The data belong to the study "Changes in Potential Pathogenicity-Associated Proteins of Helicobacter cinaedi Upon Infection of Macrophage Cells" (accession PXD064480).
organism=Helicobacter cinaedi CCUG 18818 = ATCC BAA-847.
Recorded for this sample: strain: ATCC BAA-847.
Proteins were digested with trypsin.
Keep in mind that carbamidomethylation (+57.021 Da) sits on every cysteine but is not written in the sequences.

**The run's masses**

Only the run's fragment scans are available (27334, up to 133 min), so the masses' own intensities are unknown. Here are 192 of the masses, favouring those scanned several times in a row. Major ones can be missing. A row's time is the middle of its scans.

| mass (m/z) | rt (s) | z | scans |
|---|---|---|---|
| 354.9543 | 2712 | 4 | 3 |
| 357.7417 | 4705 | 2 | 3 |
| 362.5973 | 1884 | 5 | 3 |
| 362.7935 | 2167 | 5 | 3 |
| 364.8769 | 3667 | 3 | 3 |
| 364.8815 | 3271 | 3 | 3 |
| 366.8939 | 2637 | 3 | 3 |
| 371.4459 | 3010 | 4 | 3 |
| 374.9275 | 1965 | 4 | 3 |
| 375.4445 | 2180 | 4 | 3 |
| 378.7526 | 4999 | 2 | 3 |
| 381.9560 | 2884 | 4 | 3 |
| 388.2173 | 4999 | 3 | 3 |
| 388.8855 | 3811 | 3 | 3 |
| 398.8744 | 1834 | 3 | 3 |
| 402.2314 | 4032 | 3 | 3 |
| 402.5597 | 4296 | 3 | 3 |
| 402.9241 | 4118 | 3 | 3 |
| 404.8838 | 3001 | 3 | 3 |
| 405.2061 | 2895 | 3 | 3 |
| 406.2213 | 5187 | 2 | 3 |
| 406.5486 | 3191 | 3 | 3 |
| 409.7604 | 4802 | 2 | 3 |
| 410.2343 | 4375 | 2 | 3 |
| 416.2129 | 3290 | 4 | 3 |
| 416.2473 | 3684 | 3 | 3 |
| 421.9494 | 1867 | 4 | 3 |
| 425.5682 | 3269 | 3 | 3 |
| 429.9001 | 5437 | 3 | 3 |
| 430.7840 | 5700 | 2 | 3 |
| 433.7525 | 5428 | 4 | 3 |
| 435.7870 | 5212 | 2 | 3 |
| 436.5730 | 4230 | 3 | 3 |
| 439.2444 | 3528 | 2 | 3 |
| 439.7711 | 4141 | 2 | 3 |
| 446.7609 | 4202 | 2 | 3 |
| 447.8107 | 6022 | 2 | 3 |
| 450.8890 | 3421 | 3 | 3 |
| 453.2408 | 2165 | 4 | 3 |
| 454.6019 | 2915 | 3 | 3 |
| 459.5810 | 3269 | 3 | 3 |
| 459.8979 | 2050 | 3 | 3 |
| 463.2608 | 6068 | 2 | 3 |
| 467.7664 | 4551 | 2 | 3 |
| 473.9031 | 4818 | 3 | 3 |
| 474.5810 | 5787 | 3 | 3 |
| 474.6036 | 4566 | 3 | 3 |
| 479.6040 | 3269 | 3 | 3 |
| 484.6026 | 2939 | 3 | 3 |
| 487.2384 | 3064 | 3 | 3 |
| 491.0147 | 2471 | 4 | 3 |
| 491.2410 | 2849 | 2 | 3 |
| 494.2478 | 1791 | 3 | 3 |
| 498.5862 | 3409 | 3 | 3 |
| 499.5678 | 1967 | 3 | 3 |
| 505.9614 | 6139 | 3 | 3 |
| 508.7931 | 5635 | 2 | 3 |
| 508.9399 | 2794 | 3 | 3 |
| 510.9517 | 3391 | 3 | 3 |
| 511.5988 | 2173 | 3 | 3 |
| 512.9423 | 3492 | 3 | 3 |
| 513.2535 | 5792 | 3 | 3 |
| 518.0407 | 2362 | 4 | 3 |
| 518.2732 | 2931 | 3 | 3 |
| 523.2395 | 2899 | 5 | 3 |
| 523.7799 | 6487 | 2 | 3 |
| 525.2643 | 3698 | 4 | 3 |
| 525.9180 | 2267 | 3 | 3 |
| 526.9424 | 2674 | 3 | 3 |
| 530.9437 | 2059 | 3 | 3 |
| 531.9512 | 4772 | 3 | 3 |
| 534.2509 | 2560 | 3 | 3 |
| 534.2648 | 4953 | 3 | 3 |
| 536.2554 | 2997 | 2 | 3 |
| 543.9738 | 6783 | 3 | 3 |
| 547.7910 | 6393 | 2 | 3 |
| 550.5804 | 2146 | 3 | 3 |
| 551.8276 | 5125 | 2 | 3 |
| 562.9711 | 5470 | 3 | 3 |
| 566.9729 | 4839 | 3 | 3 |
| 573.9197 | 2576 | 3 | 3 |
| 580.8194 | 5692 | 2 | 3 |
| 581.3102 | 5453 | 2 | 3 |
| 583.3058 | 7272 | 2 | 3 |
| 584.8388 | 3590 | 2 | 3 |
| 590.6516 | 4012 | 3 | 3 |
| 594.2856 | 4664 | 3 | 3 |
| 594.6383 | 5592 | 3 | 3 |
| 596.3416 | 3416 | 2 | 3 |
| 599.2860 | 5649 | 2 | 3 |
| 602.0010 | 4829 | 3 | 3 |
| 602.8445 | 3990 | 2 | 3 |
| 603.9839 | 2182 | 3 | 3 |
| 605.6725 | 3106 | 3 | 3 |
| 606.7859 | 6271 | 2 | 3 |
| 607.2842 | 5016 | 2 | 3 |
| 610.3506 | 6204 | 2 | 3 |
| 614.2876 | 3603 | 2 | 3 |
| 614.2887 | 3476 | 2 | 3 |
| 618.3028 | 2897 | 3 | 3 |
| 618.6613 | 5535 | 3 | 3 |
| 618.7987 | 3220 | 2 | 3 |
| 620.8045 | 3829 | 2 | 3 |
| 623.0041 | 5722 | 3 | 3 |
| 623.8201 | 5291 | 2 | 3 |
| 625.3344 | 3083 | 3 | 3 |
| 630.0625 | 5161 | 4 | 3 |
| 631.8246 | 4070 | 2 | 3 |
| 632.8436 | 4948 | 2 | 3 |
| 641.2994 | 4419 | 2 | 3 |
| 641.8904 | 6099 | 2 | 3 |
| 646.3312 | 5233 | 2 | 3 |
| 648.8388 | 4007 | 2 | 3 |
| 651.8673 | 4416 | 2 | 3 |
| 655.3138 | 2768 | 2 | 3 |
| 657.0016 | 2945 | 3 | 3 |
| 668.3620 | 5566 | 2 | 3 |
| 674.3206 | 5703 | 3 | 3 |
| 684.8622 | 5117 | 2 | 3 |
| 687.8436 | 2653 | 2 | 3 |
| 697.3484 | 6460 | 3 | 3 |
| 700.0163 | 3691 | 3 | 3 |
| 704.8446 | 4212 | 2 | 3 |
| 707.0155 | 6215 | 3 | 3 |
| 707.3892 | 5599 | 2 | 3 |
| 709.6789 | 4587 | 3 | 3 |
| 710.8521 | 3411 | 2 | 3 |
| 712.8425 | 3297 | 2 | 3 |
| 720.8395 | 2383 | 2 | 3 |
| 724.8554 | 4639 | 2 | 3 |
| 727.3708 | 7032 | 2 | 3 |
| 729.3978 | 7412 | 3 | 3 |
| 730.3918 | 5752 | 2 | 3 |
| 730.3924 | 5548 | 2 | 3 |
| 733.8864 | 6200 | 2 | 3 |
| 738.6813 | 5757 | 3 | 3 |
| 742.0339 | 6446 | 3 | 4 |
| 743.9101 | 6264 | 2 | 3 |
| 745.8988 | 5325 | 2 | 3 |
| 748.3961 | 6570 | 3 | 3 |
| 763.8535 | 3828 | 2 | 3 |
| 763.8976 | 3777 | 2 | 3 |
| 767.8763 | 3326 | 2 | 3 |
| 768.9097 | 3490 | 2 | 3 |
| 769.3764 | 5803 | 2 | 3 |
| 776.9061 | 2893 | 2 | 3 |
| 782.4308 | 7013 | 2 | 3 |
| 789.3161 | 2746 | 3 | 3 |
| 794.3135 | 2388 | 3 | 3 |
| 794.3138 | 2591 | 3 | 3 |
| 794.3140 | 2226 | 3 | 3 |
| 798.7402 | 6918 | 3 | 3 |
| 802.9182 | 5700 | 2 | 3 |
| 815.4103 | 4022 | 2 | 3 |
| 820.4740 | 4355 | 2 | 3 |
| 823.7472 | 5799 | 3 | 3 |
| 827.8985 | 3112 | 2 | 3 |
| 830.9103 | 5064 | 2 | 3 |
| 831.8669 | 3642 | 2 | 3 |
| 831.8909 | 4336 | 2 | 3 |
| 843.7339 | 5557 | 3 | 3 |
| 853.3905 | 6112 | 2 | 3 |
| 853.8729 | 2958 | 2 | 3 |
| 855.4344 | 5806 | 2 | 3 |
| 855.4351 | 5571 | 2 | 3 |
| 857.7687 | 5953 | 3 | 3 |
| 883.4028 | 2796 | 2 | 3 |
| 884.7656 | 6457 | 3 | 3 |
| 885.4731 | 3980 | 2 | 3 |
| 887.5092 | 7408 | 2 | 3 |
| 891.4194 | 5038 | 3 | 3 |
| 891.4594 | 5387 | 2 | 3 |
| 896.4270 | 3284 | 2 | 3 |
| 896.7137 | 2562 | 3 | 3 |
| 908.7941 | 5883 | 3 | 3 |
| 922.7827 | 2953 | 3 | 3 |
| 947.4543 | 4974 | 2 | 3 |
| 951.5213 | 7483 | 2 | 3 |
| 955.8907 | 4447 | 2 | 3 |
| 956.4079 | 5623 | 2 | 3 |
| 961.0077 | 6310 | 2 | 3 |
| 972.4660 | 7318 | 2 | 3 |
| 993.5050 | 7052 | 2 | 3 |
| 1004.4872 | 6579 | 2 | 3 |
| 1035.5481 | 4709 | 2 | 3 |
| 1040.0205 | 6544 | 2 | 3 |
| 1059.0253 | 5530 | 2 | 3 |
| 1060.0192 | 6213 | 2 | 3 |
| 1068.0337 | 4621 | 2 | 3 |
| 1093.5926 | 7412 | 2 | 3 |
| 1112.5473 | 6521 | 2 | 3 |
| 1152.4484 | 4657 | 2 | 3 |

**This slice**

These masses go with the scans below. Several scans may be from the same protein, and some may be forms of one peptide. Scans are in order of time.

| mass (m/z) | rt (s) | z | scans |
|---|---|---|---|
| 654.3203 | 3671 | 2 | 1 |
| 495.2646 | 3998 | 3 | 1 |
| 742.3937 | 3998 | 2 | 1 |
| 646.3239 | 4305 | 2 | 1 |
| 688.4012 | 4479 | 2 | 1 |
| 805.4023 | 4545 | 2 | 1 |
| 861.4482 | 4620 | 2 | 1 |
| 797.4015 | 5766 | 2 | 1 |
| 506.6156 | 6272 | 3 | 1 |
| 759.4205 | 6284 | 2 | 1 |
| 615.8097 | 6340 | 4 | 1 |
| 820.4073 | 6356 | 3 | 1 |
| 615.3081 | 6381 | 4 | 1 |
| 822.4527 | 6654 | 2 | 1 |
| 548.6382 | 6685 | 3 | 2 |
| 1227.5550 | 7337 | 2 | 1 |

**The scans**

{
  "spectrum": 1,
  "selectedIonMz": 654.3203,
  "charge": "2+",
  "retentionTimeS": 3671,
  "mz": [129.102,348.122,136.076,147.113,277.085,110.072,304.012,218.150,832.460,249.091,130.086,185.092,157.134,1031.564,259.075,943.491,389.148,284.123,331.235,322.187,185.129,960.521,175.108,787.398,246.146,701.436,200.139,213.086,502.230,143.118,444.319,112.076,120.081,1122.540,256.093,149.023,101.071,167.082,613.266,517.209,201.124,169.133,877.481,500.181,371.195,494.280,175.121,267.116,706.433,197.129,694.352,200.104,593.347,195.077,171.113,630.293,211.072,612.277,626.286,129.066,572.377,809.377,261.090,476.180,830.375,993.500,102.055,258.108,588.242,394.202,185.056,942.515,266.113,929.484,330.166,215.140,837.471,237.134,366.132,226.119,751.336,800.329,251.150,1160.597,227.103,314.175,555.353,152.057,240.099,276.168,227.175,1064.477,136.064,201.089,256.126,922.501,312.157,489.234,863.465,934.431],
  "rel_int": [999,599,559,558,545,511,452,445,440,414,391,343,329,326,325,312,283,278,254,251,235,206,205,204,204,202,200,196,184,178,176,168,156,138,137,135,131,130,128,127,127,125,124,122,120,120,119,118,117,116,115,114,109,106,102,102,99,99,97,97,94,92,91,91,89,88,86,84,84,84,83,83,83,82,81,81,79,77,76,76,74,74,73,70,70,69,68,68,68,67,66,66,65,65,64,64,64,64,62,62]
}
Assigned peaks:
129.10  y1-H2O
348.12  b3
147.11  y1
277.09  b2
218.15  y2
832.46  y7
249.09  a2
130.09  y1-NH3
1031.56  y9
259.08  b2-H2O
943.49  y8-NH3
389.15  int QME
284.12  b3-CH4SO
331.24  y3
960.52  y8
200.14  y2-H2O
213.09  b2-CH4SO
502.23  int MEQI
444.32  y4
101.07  Q immonium
517.21  int QMEQ
201.12  y2-NH3
371.20  int EQI
572.38  y5
476.18  b4
102.06  E immonium
942.52  y8-H2O
800.33  b7-CH4SO
1160.60  y10
555.35  y5-NH3
Likeliest peptide: M(+15.99)EAQMEQIIAK - confident

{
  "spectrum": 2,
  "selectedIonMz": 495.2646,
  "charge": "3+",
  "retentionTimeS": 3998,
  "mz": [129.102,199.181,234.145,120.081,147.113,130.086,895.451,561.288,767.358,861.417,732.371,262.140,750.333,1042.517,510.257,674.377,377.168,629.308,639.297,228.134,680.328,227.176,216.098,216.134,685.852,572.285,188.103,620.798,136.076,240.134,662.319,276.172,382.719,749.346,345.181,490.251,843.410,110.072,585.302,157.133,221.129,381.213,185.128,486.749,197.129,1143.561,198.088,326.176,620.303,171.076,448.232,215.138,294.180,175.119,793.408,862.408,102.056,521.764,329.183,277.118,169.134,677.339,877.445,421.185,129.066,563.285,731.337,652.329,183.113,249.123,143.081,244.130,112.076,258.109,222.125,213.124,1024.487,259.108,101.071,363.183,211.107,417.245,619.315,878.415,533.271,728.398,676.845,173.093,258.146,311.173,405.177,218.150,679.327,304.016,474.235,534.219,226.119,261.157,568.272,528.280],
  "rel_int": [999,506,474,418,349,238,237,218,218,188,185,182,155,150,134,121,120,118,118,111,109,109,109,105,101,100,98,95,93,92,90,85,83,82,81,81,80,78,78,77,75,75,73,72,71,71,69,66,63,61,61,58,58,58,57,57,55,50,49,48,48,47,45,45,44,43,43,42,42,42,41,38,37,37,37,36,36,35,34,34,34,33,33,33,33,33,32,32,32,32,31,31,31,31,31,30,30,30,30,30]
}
Assigned peaks:
129.10  y1-H2O
199.18  a2
234.15  y2
120.08  F immonium
147.11  y1
130.09  y1-NH3
895.45  y7
767.36  y6
750.33  y6-NH3
1042.52  y8
510.26  y4
629.31  y10 2+
639.30  y5
228.13  int LN
227.18  b2
216.10  int NT
216.13  y2-H2O
685.85  y11 2+
572.29  y9 2+
188.10  int NT-CO
620.80  y10-NH3 2+
276.17  int FK
749.35  y6-H2O
345.18  y3-H2O
221.13  int TF-CO
1143.56  y9
198.09  int NT-H2O
620.30  y10-H2O 2+
448.23  y7 2+
102.06  E immonium
521.76  y8 2+
329.18  int LNT
277.12  int EF
677.34  y11-NH3 2+
877.45  y7-H2O
563.29  y9-H2O 2+
249.12  int TF
258.11  int QE
259.11  int EF-H2O
101.07  Q immonium
363.18  y3
533.27  int FKQE
676.85  y11-H2O 2+
173.09  y3-H2O 2+
311.17  int LNT-H2O
405.18  int QEF
534.22  int QEFE
Likeliest peptide: ILNTFKQEFESK - confident

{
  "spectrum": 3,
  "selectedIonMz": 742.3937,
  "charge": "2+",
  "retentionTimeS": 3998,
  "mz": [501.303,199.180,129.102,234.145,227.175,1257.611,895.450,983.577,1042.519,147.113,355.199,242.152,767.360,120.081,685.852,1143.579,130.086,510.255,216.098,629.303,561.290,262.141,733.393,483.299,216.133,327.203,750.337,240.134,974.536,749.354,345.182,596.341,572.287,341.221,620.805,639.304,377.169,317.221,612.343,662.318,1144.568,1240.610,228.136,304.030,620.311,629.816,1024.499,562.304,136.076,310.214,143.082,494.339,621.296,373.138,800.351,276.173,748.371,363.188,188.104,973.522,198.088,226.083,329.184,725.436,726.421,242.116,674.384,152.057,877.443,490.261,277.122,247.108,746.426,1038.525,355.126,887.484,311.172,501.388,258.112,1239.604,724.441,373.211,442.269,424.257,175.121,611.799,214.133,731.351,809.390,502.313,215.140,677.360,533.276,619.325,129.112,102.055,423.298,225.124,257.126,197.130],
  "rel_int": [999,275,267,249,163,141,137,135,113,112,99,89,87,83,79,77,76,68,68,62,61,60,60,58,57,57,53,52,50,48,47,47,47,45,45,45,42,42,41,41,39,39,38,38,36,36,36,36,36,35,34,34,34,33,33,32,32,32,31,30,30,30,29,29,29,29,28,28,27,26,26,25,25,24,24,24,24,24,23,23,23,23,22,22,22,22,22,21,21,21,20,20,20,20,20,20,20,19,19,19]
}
The same neutral mass as scan 2, in a different charge state and at about the same time. Recurring here: scan 2's y5, y6, y7, y8, y9, y9 2+, y10 2+ and y11 2+.
Assigned peaks:
199.18  a2
129.10  y1-H2O
234.15  y2
227.18  b2
1257.61  y10
895.45  y7
1042.52  y8
147.11  y1
767.36  y6
120.08  F immonium
685.85  y11 2+
1143.58  y9
130.09  y1-NH3
510.26  y4
216.10  int NT
629.30  y10 2+
733.39  p-H2O 2+
216.13  y2-H2O
750.34  y6-NH3
974.54  b8
749.35  y6-H2O
345.18  y3-H2O
572.29  y9 2+
341.22  b3
620.81  y10-NH3 2+
639.30  y5
228.14  int LN
620.31  y10-H2O 2+
1024.50  y8-H2O
621.30  y5-H2O
276.17  int FK
363.19  y3
188.10  int NT-CO
198.09  int NT-H2O
329.18  int LNT
877.44  y7-H2O
311.17  int LNT-H2O
1239.60  y10-H2O
442.27  b4
424.26  b4-H2O
102.06  E immonium
Likeliest peptide: ILNTFKQEFESK - confident

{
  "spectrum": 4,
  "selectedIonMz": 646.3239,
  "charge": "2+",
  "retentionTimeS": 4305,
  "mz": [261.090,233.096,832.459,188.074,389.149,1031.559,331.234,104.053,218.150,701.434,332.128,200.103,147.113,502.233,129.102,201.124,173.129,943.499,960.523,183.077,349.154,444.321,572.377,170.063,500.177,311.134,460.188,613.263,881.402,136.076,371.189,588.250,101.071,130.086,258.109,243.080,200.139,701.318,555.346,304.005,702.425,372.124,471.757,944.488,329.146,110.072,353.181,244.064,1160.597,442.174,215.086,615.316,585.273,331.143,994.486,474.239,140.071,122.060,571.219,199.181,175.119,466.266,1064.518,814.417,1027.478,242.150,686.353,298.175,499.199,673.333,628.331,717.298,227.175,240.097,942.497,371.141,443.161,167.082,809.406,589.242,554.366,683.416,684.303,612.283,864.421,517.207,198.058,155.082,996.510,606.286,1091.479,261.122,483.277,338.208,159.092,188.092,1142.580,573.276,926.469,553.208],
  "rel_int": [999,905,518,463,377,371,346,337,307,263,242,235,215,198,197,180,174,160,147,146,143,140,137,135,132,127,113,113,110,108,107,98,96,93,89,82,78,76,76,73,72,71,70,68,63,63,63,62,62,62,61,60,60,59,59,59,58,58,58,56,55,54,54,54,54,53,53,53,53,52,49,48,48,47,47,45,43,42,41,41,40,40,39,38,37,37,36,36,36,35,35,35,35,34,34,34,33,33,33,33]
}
Against scan 1, the neutral mass is about 15.99 Da lighter. Shared peaks include that scan's y2, y3, y4, y5, y7, y8, y9 and y10. Shifted by that mass: that scan's b2 to 261.09, b3 to 332.13, b4 to 460.19.
Assigned peaks:
261.09  b2
233.10  a2
832.46  y7
389.15  int QME
1031.56  y9
331.23  y3
104.05  M immonium
218.15  y2
332.13  b3
200.10  int AQ
147.11  y1
502.23  int MEQI
129.10  y1-H2O
201.12  y2-NH3
943.50  y8-NH3
960.52  y8
444.32  y4
572.38  y5
311.13  int EAQ-H2O
460.19  b4
101.07  Q immonium
130.09  y1-NH3
258.11  int EQ
243.08  b2-H2O
200.14  y2-H2O
555.35  y5-NH3
471.76  y8-H2O 2+
329.15  int EAQ
1160.60  y10
442.17  b4-H2O
331.14  int AQM
199.18  int II-CO
242.15  int QI
227.18  int II
240.10  int EQ-H2O
371.14  int QME-H2O
443.16  b4-NH3
683.42  y6-H2O
517.21  int QMEQ
1142.58  y10-H2O
Likeliest peptide: MEAQMEQIIAK - confident

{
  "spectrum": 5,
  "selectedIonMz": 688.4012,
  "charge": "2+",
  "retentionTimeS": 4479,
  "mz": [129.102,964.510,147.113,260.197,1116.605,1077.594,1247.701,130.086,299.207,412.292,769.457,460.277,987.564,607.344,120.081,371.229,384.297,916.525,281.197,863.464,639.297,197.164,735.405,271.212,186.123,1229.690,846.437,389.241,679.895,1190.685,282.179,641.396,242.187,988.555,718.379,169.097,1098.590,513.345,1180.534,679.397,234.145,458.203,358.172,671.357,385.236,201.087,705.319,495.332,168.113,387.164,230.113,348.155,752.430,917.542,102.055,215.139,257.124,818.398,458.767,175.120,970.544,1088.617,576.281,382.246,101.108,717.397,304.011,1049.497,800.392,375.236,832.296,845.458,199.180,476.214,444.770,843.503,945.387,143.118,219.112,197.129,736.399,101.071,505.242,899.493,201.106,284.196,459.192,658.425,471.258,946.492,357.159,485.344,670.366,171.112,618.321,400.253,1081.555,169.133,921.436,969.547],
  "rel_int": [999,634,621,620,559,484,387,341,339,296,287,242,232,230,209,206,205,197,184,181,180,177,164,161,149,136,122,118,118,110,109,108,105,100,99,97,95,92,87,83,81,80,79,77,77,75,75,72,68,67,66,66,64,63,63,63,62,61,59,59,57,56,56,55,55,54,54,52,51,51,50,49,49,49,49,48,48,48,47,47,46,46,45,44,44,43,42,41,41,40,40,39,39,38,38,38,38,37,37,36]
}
Assigned peaks:
129.10  y1-H2O
964.51  y8
147.11  y1
260.20  y2
1116.61  b10
1077.59  y9
1247.70  y11
130.09  y1-NH3
299.21  b3
412.29  b4
769.46  b7
460.28  y4
987.56  b9
607.34  y5
120.08  F immonium
371.23  y3-H2O
384.30  a4
916.53  b8
281.20  b3-H2O
863.46  y7
735.41  y6
271.21  a3
186.12  b2
1229.69  b11
846.44  y7-NH3
389.24  y3
679.90  p-H2O 2+ M+1
1190.69  y10
282.18  b3-NH3
641.40  b6
242.19  y2-H2O
718.38  y6-NH3
169.10  b2-NH3
1098.59  b10-H2O
679.40  p-H2O 2+
358.17  int TQQ
385.24  b7 2+
201.09  int AE
495.33  b5-H2O
168.11  b2-H2O
230.11  int TQ
348.16  int FAE
752.43  b7-NH3
102.06  E immonium
215.14  int LT
257.12  int QQ
458.77  b8 2+
970.54  b9-NH3
1088.62  a10
101.11  a1
717.40  y6-H2O
845.46  y7-H2O
476.21  int QFAE
143.12  int GI-CO
219.11  int FA
197.13  int LT-H2O
101.07  Q immonium
505.24  int TQQF
899.49  b8-NH3
284.20  int GIL
471.26  int LTQQ
946.49  y8-H2O
171.11  int GI
969.55  b9-H2O
Likeliest peptide: KGILTQQFAELK - confident

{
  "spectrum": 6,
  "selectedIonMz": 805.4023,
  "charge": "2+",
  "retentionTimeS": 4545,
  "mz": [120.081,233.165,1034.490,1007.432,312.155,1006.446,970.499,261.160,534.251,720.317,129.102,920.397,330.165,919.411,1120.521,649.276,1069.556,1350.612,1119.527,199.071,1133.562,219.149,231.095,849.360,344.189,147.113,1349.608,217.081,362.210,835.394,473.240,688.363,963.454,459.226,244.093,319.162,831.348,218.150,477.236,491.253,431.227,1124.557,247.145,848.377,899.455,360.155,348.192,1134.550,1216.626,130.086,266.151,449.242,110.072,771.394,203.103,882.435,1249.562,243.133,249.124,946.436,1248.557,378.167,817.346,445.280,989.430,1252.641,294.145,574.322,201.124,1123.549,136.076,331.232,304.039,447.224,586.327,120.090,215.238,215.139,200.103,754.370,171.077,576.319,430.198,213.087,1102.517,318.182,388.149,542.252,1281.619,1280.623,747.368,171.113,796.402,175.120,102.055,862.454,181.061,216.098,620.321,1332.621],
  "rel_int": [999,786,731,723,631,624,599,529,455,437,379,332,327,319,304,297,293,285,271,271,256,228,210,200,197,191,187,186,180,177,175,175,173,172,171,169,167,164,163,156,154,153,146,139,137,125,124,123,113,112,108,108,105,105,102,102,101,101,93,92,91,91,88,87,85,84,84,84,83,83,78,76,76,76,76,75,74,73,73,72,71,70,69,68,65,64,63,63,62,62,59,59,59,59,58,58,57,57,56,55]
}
Assigned peaks:
120.08  F immonium
1034.49  y9
312.16  b3-H2O
970.50  y9-CH4SO
129.10  y1-H2O
330.17  b3
1069.56  y10-CH4SO
199.07  b2-H2O
1133.56  y10
147.11  y1
217.08  b2
835.39  y7
688.36  y6
963.45  y8
459.23  b4-H2O
218.15  y2
477.24  b4
899.46  y8-CH4SO
348.19  int SLF
1216.63  y11-CH4SO
130.09  y1-NH3
771.39  y7-CH4SO
946.44  y8-NH3
445.28  y4
574.32  y5
201.12  y2-NH3
331.23  y3
318.18  int FVA
1281.62  y11 M+1
1280.62  y11
796.40  p-H2O 2+
102.06  a1
Likeliest peptide: ESLFVAQM(+15.99)NENLAK - confident

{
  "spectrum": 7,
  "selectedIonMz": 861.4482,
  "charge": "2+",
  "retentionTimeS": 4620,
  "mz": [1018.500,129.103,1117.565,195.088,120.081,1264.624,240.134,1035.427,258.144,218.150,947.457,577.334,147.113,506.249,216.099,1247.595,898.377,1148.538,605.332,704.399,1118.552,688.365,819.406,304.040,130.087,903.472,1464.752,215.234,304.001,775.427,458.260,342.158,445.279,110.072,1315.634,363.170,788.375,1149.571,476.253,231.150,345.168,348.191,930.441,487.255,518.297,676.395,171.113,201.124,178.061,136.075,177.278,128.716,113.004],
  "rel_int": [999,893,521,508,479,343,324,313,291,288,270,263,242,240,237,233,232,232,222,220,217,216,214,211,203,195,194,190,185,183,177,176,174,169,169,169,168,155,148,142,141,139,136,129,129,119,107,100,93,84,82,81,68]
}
Relative to scan 6, the neutral mass is about 112.09 Da heavier. Recurring here: that scan's y1, y2, y4 and y6.
Assigned peaks:
1018.50  y9
129.10  y1-H2O
1117.57  y10
120.08  F immonium
1264.62  y11
240.13  b2-H2O
258.14  b2
218.15  y2
947.46  y8
577.33  a5
147.11  y1
1247.60  y11-NH3
605.33  b5
704.40  b6
688.37  y6
819.41  y7
130.09  y1-NH3
1464.75  y13
775.43  b7
458.26  b4
445.28  y4
348.19  int SLF
930.44  y8-NH3
171.11  int VA
201.12  y2-NH3
Likeliest peptide: KESLFVAQMNENLAK - confident

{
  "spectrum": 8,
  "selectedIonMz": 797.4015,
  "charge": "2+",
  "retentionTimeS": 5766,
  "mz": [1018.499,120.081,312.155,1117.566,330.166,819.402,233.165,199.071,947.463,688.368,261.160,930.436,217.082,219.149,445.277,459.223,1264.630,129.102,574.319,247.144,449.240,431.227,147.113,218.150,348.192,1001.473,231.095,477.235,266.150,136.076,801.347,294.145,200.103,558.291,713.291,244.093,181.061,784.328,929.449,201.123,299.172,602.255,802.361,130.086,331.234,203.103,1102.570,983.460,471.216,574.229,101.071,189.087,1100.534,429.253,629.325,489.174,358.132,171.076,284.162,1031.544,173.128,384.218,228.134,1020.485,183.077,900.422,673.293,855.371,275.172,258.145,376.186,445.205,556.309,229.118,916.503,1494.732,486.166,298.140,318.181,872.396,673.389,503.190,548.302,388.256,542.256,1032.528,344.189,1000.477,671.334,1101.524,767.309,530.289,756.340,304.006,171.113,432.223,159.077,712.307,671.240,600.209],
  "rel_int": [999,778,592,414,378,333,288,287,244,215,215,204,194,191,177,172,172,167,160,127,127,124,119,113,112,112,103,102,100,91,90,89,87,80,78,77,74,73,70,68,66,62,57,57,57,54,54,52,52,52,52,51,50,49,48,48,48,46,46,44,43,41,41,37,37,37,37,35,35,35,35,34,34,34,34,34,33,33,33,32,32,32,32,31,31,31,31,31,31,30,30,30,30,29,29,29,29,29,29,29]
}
Compared with scan 6, the neutral mass is about 16.00 Da lighter. Shared peaks include scan 6's b3, b4, y1, y2, y3, y4, y5 and y6. Moved by the same mass: scan 6's y7 to 819.40, y8 to 947.46, y9 to 1018.50, y10 to 1117.57, y11 to 1264.63.
Assigned peaks:
1018.50  y9
120.08  F immonium
312.16  b3-H2O
1117.57  y10
330.17  b3
819.40  y7
233.17  int LF-CO
199.07  b2-H2O
947.46  y8
688.37  y6
261.16  int LF
930.44  y8-NH3
217.08  b2
219.15  int FV-CO
445.28  y4
459.22  b4-H2O
1264.63  y11
129.10  y1-H2O
574.32  y5
247.14  int FV
449.24  a4
147.11  y1
218.15  y2
348.19  int SLF
1001.47  y9-NH3
477.24  b4
200.10  int AQ
558.29  b5-H2O
244.09  int NE
929.45  y8-H2O
201.12  y2-NH3
299.17  int VAQ
130.09  y1-NH3
331.23  y3
101.07  Q immonium
189.09  a2
1100.53  y10-NH3
629.33  b6-H2O
489.17  int MNEN
228.13  int NL
1020.49  b9
556.31  y5-H2O
318.18  int FVA
503.19  int QMNE
671.33  y6-NH3
171.11  int VA
Likeliest peptide: ESLFVAQMNENLAK - confident

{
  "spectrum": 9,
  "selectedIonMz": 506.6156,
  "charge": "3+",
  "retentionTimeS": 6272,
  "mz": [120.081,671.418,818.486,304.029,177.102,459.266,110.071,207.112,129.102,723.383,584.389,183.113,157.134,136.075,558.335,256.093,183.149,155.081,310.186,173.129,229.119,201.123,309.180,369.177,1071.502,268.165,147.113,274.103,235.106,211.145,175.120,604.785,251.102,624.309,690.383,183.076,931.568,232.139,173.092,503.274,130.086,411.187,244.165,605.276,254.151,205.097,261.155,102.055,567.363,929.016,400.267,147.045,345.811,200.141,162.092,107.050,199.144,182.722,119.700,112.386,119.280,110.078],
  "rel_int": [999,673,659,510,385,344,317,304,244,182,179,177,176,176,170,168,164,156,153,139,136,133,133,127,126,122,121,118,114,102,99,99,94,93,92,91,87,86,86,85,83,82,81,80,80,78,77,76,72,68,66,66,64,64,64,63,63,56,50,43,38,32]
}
Assigned peaks:
120.08  F immonium
671.42  y6
818.49  y7
129.10  y1-H2O
584.39  y5
256.09  int DAS-H2O
147.11  y1
274.10  int DAS
183.08  b2-H2O
931.57  y8
173.09  a2
130.09  y1-NH3
411.19  b4-H2O
244.17  y2
102.06  a1
567.36  y5-NH3
400.27  y3
Likeliest peptide: EAIDASLFSALRPK - confident

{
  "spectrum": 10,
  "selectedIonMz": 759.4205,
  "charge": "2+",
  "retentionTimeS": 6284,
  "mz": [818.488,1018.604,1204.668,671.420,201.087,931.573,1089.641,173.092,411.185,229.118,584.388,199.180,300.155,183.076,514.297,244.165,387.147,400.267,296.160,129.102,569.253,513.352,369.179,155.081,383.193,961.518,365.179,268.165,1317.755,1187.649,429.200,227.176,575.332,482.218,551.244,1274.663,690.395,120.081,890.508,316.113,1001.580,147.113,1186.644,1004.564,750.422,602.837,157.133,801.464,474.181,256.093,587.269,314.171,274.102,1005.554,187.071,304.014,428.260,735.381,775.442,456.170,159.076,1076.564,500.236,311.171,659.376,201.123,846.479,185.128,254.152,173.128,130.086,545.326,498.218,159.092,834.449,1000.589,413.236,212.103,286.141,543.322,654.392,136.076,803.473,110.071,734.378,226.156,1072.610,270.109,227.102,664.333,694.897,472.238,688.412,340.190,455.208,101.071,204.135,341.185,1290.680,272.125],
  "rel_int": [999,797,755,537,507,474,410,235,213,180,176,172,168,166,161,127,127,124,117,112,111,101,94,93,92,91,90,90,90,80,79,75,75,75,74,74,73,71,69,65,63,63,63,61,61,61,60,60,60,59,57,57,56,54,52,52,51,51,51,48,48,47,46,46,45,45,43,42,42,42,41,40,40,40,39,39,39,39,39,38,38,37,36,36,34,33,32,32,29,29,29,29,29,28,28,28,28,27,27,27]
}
Same neutral mass as scan 9, in a different charge state and at about the same time. Shared peaks include scan 9's y1, y2, y3, y5, y6, y7 and y8.
Assigned peaks:
818.49  y7
1018.60  y9
1204.67  y11
671.42  y6
201.09  b2
931.57  y8
1089.64  y10
173.09  a2
411.19  b4-H2O
229.12  int ID
584.39  y5
300.16  int AID
183.08  b2-H2O
244.17  y2
400.27  y3
296.16  b3-H2O
129.10  y1-H2O
569.25  b6-H2O
513.35  y4
1317.76  y12
1187.65  y11-NH3
429.20  b4
1274.66  b12
120.08  F immonium
1001.58  y9-NH3
147.11  y1
602.84  y11 2+
157.13  int AI-CO
801.46  y7-NH3
256.09  int DAS-H2O
587.27  b6
314.17  b3
274.10  int DAS
187.07  int DA
428.26  int SALR
159.08  int AS
500.24  b5
659.38  y12 2+
201.12  int SL
185.13  int AI
173.13  int SL-CO
130.09  y1-NH3
545.33  y10 2+
1000.59  y9-H2O
654.39  y6-NH3
226.16  y2-H2O
1072.61  y10-NH3
694.90  y13 2+
472.24  a5
Likeliest peptide: EAIDASLFSALRPK - confident

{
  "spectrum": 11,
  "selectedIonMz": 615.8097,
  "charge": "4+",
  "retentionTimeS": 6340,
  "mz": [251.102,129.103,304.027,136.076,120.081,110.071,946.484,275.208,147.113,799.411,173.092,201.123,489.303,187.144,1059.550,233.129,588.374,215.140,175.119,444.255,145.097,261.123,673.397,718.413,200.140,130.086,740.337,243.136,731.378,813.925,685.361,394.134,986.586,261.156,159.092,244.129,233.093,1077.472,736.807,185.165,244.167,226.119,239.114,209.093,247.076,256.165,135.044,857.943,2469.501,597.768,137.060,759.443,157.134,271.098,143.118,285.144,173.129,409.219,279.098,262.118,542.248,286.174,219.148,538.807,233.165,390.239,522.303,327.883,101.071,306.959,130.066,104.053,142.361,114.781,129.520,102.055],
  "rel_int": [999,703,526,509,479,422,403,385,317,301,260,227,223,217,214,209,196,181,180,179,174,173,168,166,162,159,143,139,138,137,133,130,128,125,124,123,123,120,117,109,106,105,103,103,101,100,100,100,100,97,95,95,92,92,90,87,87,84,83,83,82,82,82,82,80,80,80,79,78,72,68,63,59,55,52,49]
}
Assigned peaks:
251.10  a2
129.10  y1-H2O
136.08  Y immonium
120.08  F immonium
110.07  H immonium
275.21  y2
147.11  y1
489.30  y4
588.37  y5
444.26  y8 2+
130.09  y1-NH3
813.93  y14 2+
986.59  y9
736.81  b12 2+
279.10  b2
286.17  y5-NH3 2+
390.24  y3
101.07  Q immonium
104.05  M immonium
102.06  E immonium
Likeliest peptide: DYDLTHSPMFHQVEGLVVDKK via the M+2 peak - probable

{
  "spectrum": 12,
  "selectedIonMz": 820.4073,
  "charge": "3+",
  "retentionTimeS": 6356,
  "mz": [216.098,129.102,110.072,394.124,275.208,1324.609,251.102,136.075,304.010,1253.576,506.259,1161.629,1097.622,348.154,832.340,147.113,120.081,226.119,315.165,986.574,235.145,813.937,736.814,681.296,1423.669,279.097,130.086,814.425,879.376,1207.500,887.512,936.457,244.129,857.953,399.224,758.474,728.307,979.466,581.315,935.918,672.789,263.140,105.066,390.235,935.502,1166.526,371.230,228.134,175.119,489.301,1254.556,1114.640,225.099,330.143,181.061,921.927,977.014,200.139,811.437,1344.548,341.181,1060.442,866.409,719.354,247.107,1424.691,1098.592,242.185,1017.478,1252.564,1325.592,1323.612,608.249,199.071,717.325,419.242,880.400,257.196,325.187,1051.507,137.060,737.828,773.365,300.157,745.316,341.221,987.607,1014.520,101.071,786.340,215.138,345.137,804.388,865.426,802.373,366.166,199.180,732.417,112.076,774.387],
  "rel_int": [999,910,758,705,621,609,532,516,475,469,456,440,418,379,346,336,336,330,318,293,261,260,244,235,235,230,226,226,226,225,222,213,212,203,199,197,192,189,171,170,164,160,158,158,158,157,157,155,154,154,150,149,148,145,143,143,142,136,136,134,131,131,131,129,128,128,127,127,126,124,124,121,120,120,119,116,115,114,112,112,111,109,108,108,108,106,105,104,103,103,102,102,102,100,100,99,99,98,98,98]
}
Assigned peaks:
129.10  y1-H2O
110.07  H immonium
394.12  b3
275.21  y2
251.10  a2
136.08  Y immonium
1097.62  y10-NH3
832.34  b7
147.11  y1
120.08  F immonium
986.57  y9
813.94  y14 2+
736.81  b12 2+
279.10  b2
130.09  y1-NH3
879.38  b15 2+
1207.50  b10
887.51  y8
399.22  int VEGL
758.47  y7
728.31  b12-NH3 2+
935.92  b16 2+
672.79  b11 2+
390.24  y3
371.23  y7-NH3 2+
489.30  y4
1114.64  y10
1344.55  b11
1060.44  b9
608.25  b5
257.20  y2-H2O
300.16  int EGL
745.32  b6
101.07  Q immonium
786.34  b13 2+
Likeliest peptide: DYDLTHSPMFHQVEGLVVDKK via the M+1 peak - confident

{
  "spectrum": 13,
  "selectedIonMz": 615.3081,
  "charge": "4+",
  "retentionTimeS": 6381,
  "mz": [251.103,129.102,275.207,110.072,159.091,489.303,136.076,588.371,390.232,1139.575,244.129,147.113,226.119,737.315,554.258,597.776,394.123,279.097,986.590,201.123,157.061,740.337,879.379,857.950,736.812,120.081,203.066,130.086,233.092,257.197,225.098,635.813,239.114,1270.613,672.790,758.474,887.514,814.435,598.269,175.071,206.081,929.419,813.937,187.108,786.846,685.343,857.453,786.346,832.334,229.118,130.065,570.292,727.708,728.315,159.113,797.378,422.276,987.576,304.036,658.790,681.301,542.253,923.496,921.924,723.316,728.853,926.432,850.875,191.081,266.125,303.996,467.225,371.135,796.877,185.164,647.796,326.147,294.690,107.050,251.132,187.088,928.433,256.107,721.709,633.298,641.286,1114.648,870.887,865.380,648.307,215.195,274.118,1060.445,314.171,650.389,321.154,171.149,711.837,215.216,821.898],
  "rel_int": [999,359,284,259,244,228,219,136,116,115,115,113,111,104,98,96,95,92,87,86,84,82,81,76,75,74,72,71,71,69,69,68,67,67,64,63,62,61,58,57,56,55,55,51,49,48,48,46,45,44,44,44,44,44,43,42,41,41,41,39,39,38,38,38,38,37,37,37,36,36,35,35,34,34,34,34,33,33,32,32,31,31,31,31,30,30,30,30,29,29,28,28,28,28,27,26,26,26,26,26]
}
Assigned peaks:
251.10  a2
129.10  y1-H2O
275.21  y2
110.07  H immonium
489.30  y4
136.08  Y immonium
588.37  y5
390.23  y3
244.13  int DK
147.11  y1
737.32  b12 2+ M+1
394.12  b3
279.10  b2
986.59  y9
201.12  int DL-CO
879.38  b15 2+
857.95  y15 2+ M+1
736.81  b12 2+
120.08  F immonium
130.09  y1-NH3
257.20  y2-H2O
225.10  int HS
239.11  int TH
672.79  b11 2+
758.47  y7
887.51  y8
814.44  y14 2+ M+1
813.94  y14 2+
187.11  y3-NH3 2+
786.85  b13 2+ M+1
857.45  y15 2+
786.35  b13 2+
832.33  b7
229.12  int DL
728.32  b12-NH3 2+
850.88  b14 2+
266.13  int HQ
467.23  int DLTH
326.15  int THS
294.69  y5 2+
641.29  int PMFHQ
1114.65  y10
1060.45  b9
314.17  int VVD
Likeliest peptide: DYDLTHSPMFHQVEGLVVDKK - confident

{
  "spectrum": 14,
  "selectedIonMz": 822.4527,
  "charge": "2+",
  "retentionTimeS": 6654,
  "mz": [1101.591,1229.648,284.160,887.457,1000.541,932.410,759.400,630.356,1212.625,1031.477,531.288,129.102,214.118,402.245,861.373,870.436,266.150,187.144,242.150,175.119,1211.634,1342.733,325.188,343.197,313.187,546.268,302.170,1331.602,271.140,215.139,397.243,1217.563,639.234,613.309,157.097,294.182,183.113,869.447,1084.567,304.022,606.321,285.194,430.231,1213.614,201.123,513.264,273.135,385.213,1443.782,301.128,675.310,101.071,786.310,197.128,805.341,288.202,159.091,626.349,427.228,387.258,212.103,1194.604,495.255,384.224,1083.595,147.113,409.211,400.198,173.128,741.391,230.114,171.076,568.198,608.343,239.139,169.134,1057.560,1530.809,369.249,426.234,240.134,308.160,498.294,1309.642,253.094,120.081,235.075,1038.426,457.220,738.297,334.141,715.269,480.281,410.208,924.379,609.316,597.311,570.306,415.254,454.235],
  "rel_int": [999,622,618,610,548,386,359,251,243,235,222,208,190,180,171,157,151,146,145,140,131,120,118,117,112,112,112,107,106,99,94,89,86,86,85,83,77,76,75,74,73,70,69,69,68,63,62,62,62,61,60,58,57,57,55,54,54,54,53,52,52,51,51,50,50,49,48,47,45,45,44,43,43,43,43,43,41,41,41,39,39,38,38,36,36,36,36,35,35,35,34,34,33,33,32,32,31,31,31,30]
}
Assigned peaks:
1101.59  y9
1229.65  y10
284.16  b3-H2O
887.46  y7
1000.54  y8
759.40  y6
630.36  y5
1212.63  y10-NH3
531.29  y4
402.25  y3
870.44  y7-NH3
187.14  int TL-CO
242.15  int LQ
175.12  y1
1211.63  y10-H2O
1342.73  y11
325.19  int TLQ-H2O
343.20  int TLQ
302.17  b3
215.14  int TL
397.24  b4-H2O
183.11  b2-H2O
869.45  y7-H2O
1084.57  y9-NH3
606.32  y10-H2O 2+
430.23  int STLQ
201.12  b2
1443.78  y12
101.07  Q immonium
197.13  int TL-H2O
288.20  y2
626.35  b6-H2O
387.26  a4
212.10  int QT-H2O
173.13  a2
741.39  y6-H2O
230.11  int QT
1530.81  y13
415.25  b4
Likeliest peptide: ISTLQTLQEVENLR - confident

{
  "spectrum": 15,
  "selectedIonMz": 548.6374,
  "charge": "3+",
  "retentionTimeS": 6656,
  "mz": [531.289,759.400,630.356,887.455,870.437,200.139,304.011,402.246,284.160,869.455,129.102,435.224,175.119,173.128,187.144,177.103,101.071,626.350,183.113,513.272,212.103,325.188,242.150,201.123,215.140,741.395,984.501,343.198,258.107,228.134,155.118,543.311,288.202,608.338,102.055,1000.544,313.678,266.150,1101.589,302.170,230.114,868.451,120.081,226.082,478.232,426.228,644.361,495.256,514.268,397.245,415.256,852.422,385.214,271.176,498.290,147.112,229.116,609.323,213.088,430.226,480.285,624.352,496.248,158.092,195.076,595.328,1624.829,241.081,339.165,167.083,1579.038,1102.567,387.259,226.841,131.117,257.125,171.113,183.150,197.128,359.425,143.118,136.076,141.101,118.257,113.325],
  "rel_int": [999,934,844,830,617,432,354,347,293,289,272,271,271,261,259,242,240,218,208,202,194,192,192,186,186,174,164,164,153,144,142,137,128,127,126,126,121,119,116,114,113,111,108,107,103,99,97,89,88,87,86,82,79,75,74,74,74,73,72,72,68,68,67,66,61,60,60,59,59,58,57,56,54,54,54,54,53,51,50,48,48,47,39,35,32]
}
The same neutral mass as scan 14, in a different charge state and at about the same time. Recurring here: scan 14's y2, y3, y4, y5, y6, y7, y8 and y9.
Assigned peaks:
531.29  y4
759.40  y6
630.36  y5
887.46  y7
870.44  y7-NH3
200.14  int NL-CO
402.25  y3
284.16  b3-H2O
869.46  y7-H2O
435.22  y7-H2O 2+
175.12  y1
173.13  a2
187.14  int TL-CO
101.07  Q immonium
626.35  b6-H2O
183.11  b2-H2O
513.27  y4-H2O
212.10  int QT-H2O
325.19  int TLQ-H2O
242.15  int LQ
201.12  b2
215.14  int TL
741.40  y6-H2O
343.20  int TLQ
258.11  int QE
228.13  int NL
543.31  b5
288.20  y2
102.06  E immonium
1000.54  y8
266.15  y4 2+
1101.59  y9
302.17  b3
230.11  int QT
644.36  b6
514.27  y4-NH3
397.25  b4-H2O
415.26  b4
385.21  y3-NH3
271.18  y2-NH3
229.12  int EV
430.23  int STLQ
158.09  y1-NH3
387.26  a4
197.13  int TL-H2O
Likeliest peptide: ISTLQTLQEVENLR - confident

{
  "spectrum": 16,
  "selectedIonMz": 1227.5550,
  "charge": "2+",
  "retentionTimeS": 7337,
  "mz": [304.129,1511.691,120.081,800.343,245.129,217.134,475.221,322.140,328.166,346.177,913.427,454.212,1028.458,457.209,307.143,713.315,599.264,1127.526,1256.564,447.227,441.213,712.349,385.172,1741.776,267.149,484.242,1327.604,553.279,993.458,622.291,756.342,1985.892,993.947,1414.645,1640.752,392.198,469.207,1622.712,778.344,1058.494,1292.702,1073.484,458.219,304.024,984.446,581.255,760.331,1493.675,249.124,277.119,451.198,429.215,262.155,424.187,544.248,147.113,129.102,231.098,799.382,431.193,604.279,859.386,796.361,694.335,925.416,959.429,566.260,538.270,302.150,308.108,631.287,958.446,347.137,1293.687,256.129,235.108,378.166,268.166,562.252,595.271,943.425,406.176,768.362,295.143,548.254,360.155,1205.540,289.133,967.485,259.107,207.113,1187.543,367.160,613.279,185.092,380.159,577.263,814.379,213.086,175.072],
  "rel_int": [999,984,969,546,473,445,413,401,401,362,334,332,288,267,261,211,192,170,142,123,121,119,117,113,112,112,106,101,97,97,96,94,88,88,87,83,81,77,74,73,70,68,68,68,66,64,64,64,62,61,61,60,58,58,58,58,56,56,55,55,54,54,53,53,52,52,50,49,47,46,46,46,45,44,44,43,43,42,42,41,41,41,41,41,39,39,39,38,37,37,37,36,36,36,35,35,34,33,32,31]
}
Assigned peaks:
304.13  b3-H2O
1511.69  y13
120.08  F immonium
800.34  y6
245.13  int FP
217.13  int FP-CO
475.22  int PFTE
322.14  b3
328.17  int PFT-H2O
346.18  int PFT
913.43  y7
454.21  y3
1028.46  y8
307.14  y2
713.32  y5
599.26  int PSAEVD
1127.53  b10
1256.56  y10
441.21  a4
385.17  int EPSA
1741.78  b16
267.15  int FF-CO
484.24  int PSAEV
1327.60  b12
553.28  y4
993.46  y17 2+
756.34  y13 2+
1985.89  y17
1414.65  y12
1640.75  y14
392.20  int FFP
469.21  b4
1622.71  y14-H2O
1058.49  y18-NH3 2+
984.45  y17-H2O 2+
1493.68  y13-H2O
249.12  int FT
451.20  b4-H2O
147.11  y1
129.10  y1-H2O
231.10  int TE
796.36  b7-H2O
925.42  b8-H2O
566.26  b5
538.27  a5
308.11  int FC
347.14  int SCV
256.13  int PSA
235.11  int SF
378.17  int FTE
943.43  b8
295.14  int FF
548.25  b5-H2O
360.16  int FTE-H2O
289.13  y2-H2O
207.11  int SF-CO
185.09  int PS
814.38  b7
213.09  int TE-H2O
175.07  b2
Likeliest peptide: SSFFPFTEPSAEVDISCVFCK - confident

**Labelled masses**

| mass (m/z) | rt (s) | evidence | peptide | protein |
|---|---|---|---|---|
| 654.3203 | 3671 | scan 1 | M(+15.99)EAQMEQIIAK | pheS |
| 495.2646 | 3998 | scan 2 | ILNTFKQEFESK | pheS |
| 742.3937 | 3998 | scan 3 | ILNTFKQEFESK | pheS |
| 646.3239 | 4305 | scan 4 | MEAQMEQIIAK | pheS |
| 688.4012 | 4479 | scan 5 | KGILTQQFAELK | pheS |
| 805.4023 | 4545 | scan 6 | ESLFVAQM(+15.99)NENLAK | pheS |
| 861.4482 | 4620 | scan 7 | KESLFVAQMNENLAK | pheS |
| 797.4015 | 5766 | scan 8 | ESLFVAQMNENLAK | pheS |
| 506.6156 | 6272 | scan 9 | EAIDASLFSALRPK | pheS |
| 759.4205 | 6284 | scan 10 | EAIDASLFSALRPK | pheS |
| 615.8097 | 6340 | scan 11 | DYDLTHSPMFHQVEGLVVDKK via the M+2 peak | pheS |
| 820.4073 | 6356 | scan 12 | DYDLTHSPMFHQVEGLVVDKK via the M+1 peak | pheS |
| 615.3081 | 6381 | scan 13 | DYDLTHSPMFHQVEGLVVDKK | pheS |
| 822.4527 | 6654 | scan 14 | ISTLQTLQEVENLR | pheS |
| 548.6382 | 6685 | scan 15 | ISTLQTLQEVENLR | pheS |
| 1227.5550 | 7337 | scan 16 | SSFFPFTEPSAEVDISCVFCK | pheS |

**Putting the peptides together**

- Scans 1, 2, 3, 4, 5, 6, 7, 8, 9, 10, 11, 12, 13, 14, 15 and 16: 9 peptides of Phenylalanine--tRNA ligase alpha subunit (pheS, A0AAI8MMT2). These scans cover residues 1-25, 32-43, 56-67, 72-100, 194-214 and 243-263 of its 333 residues.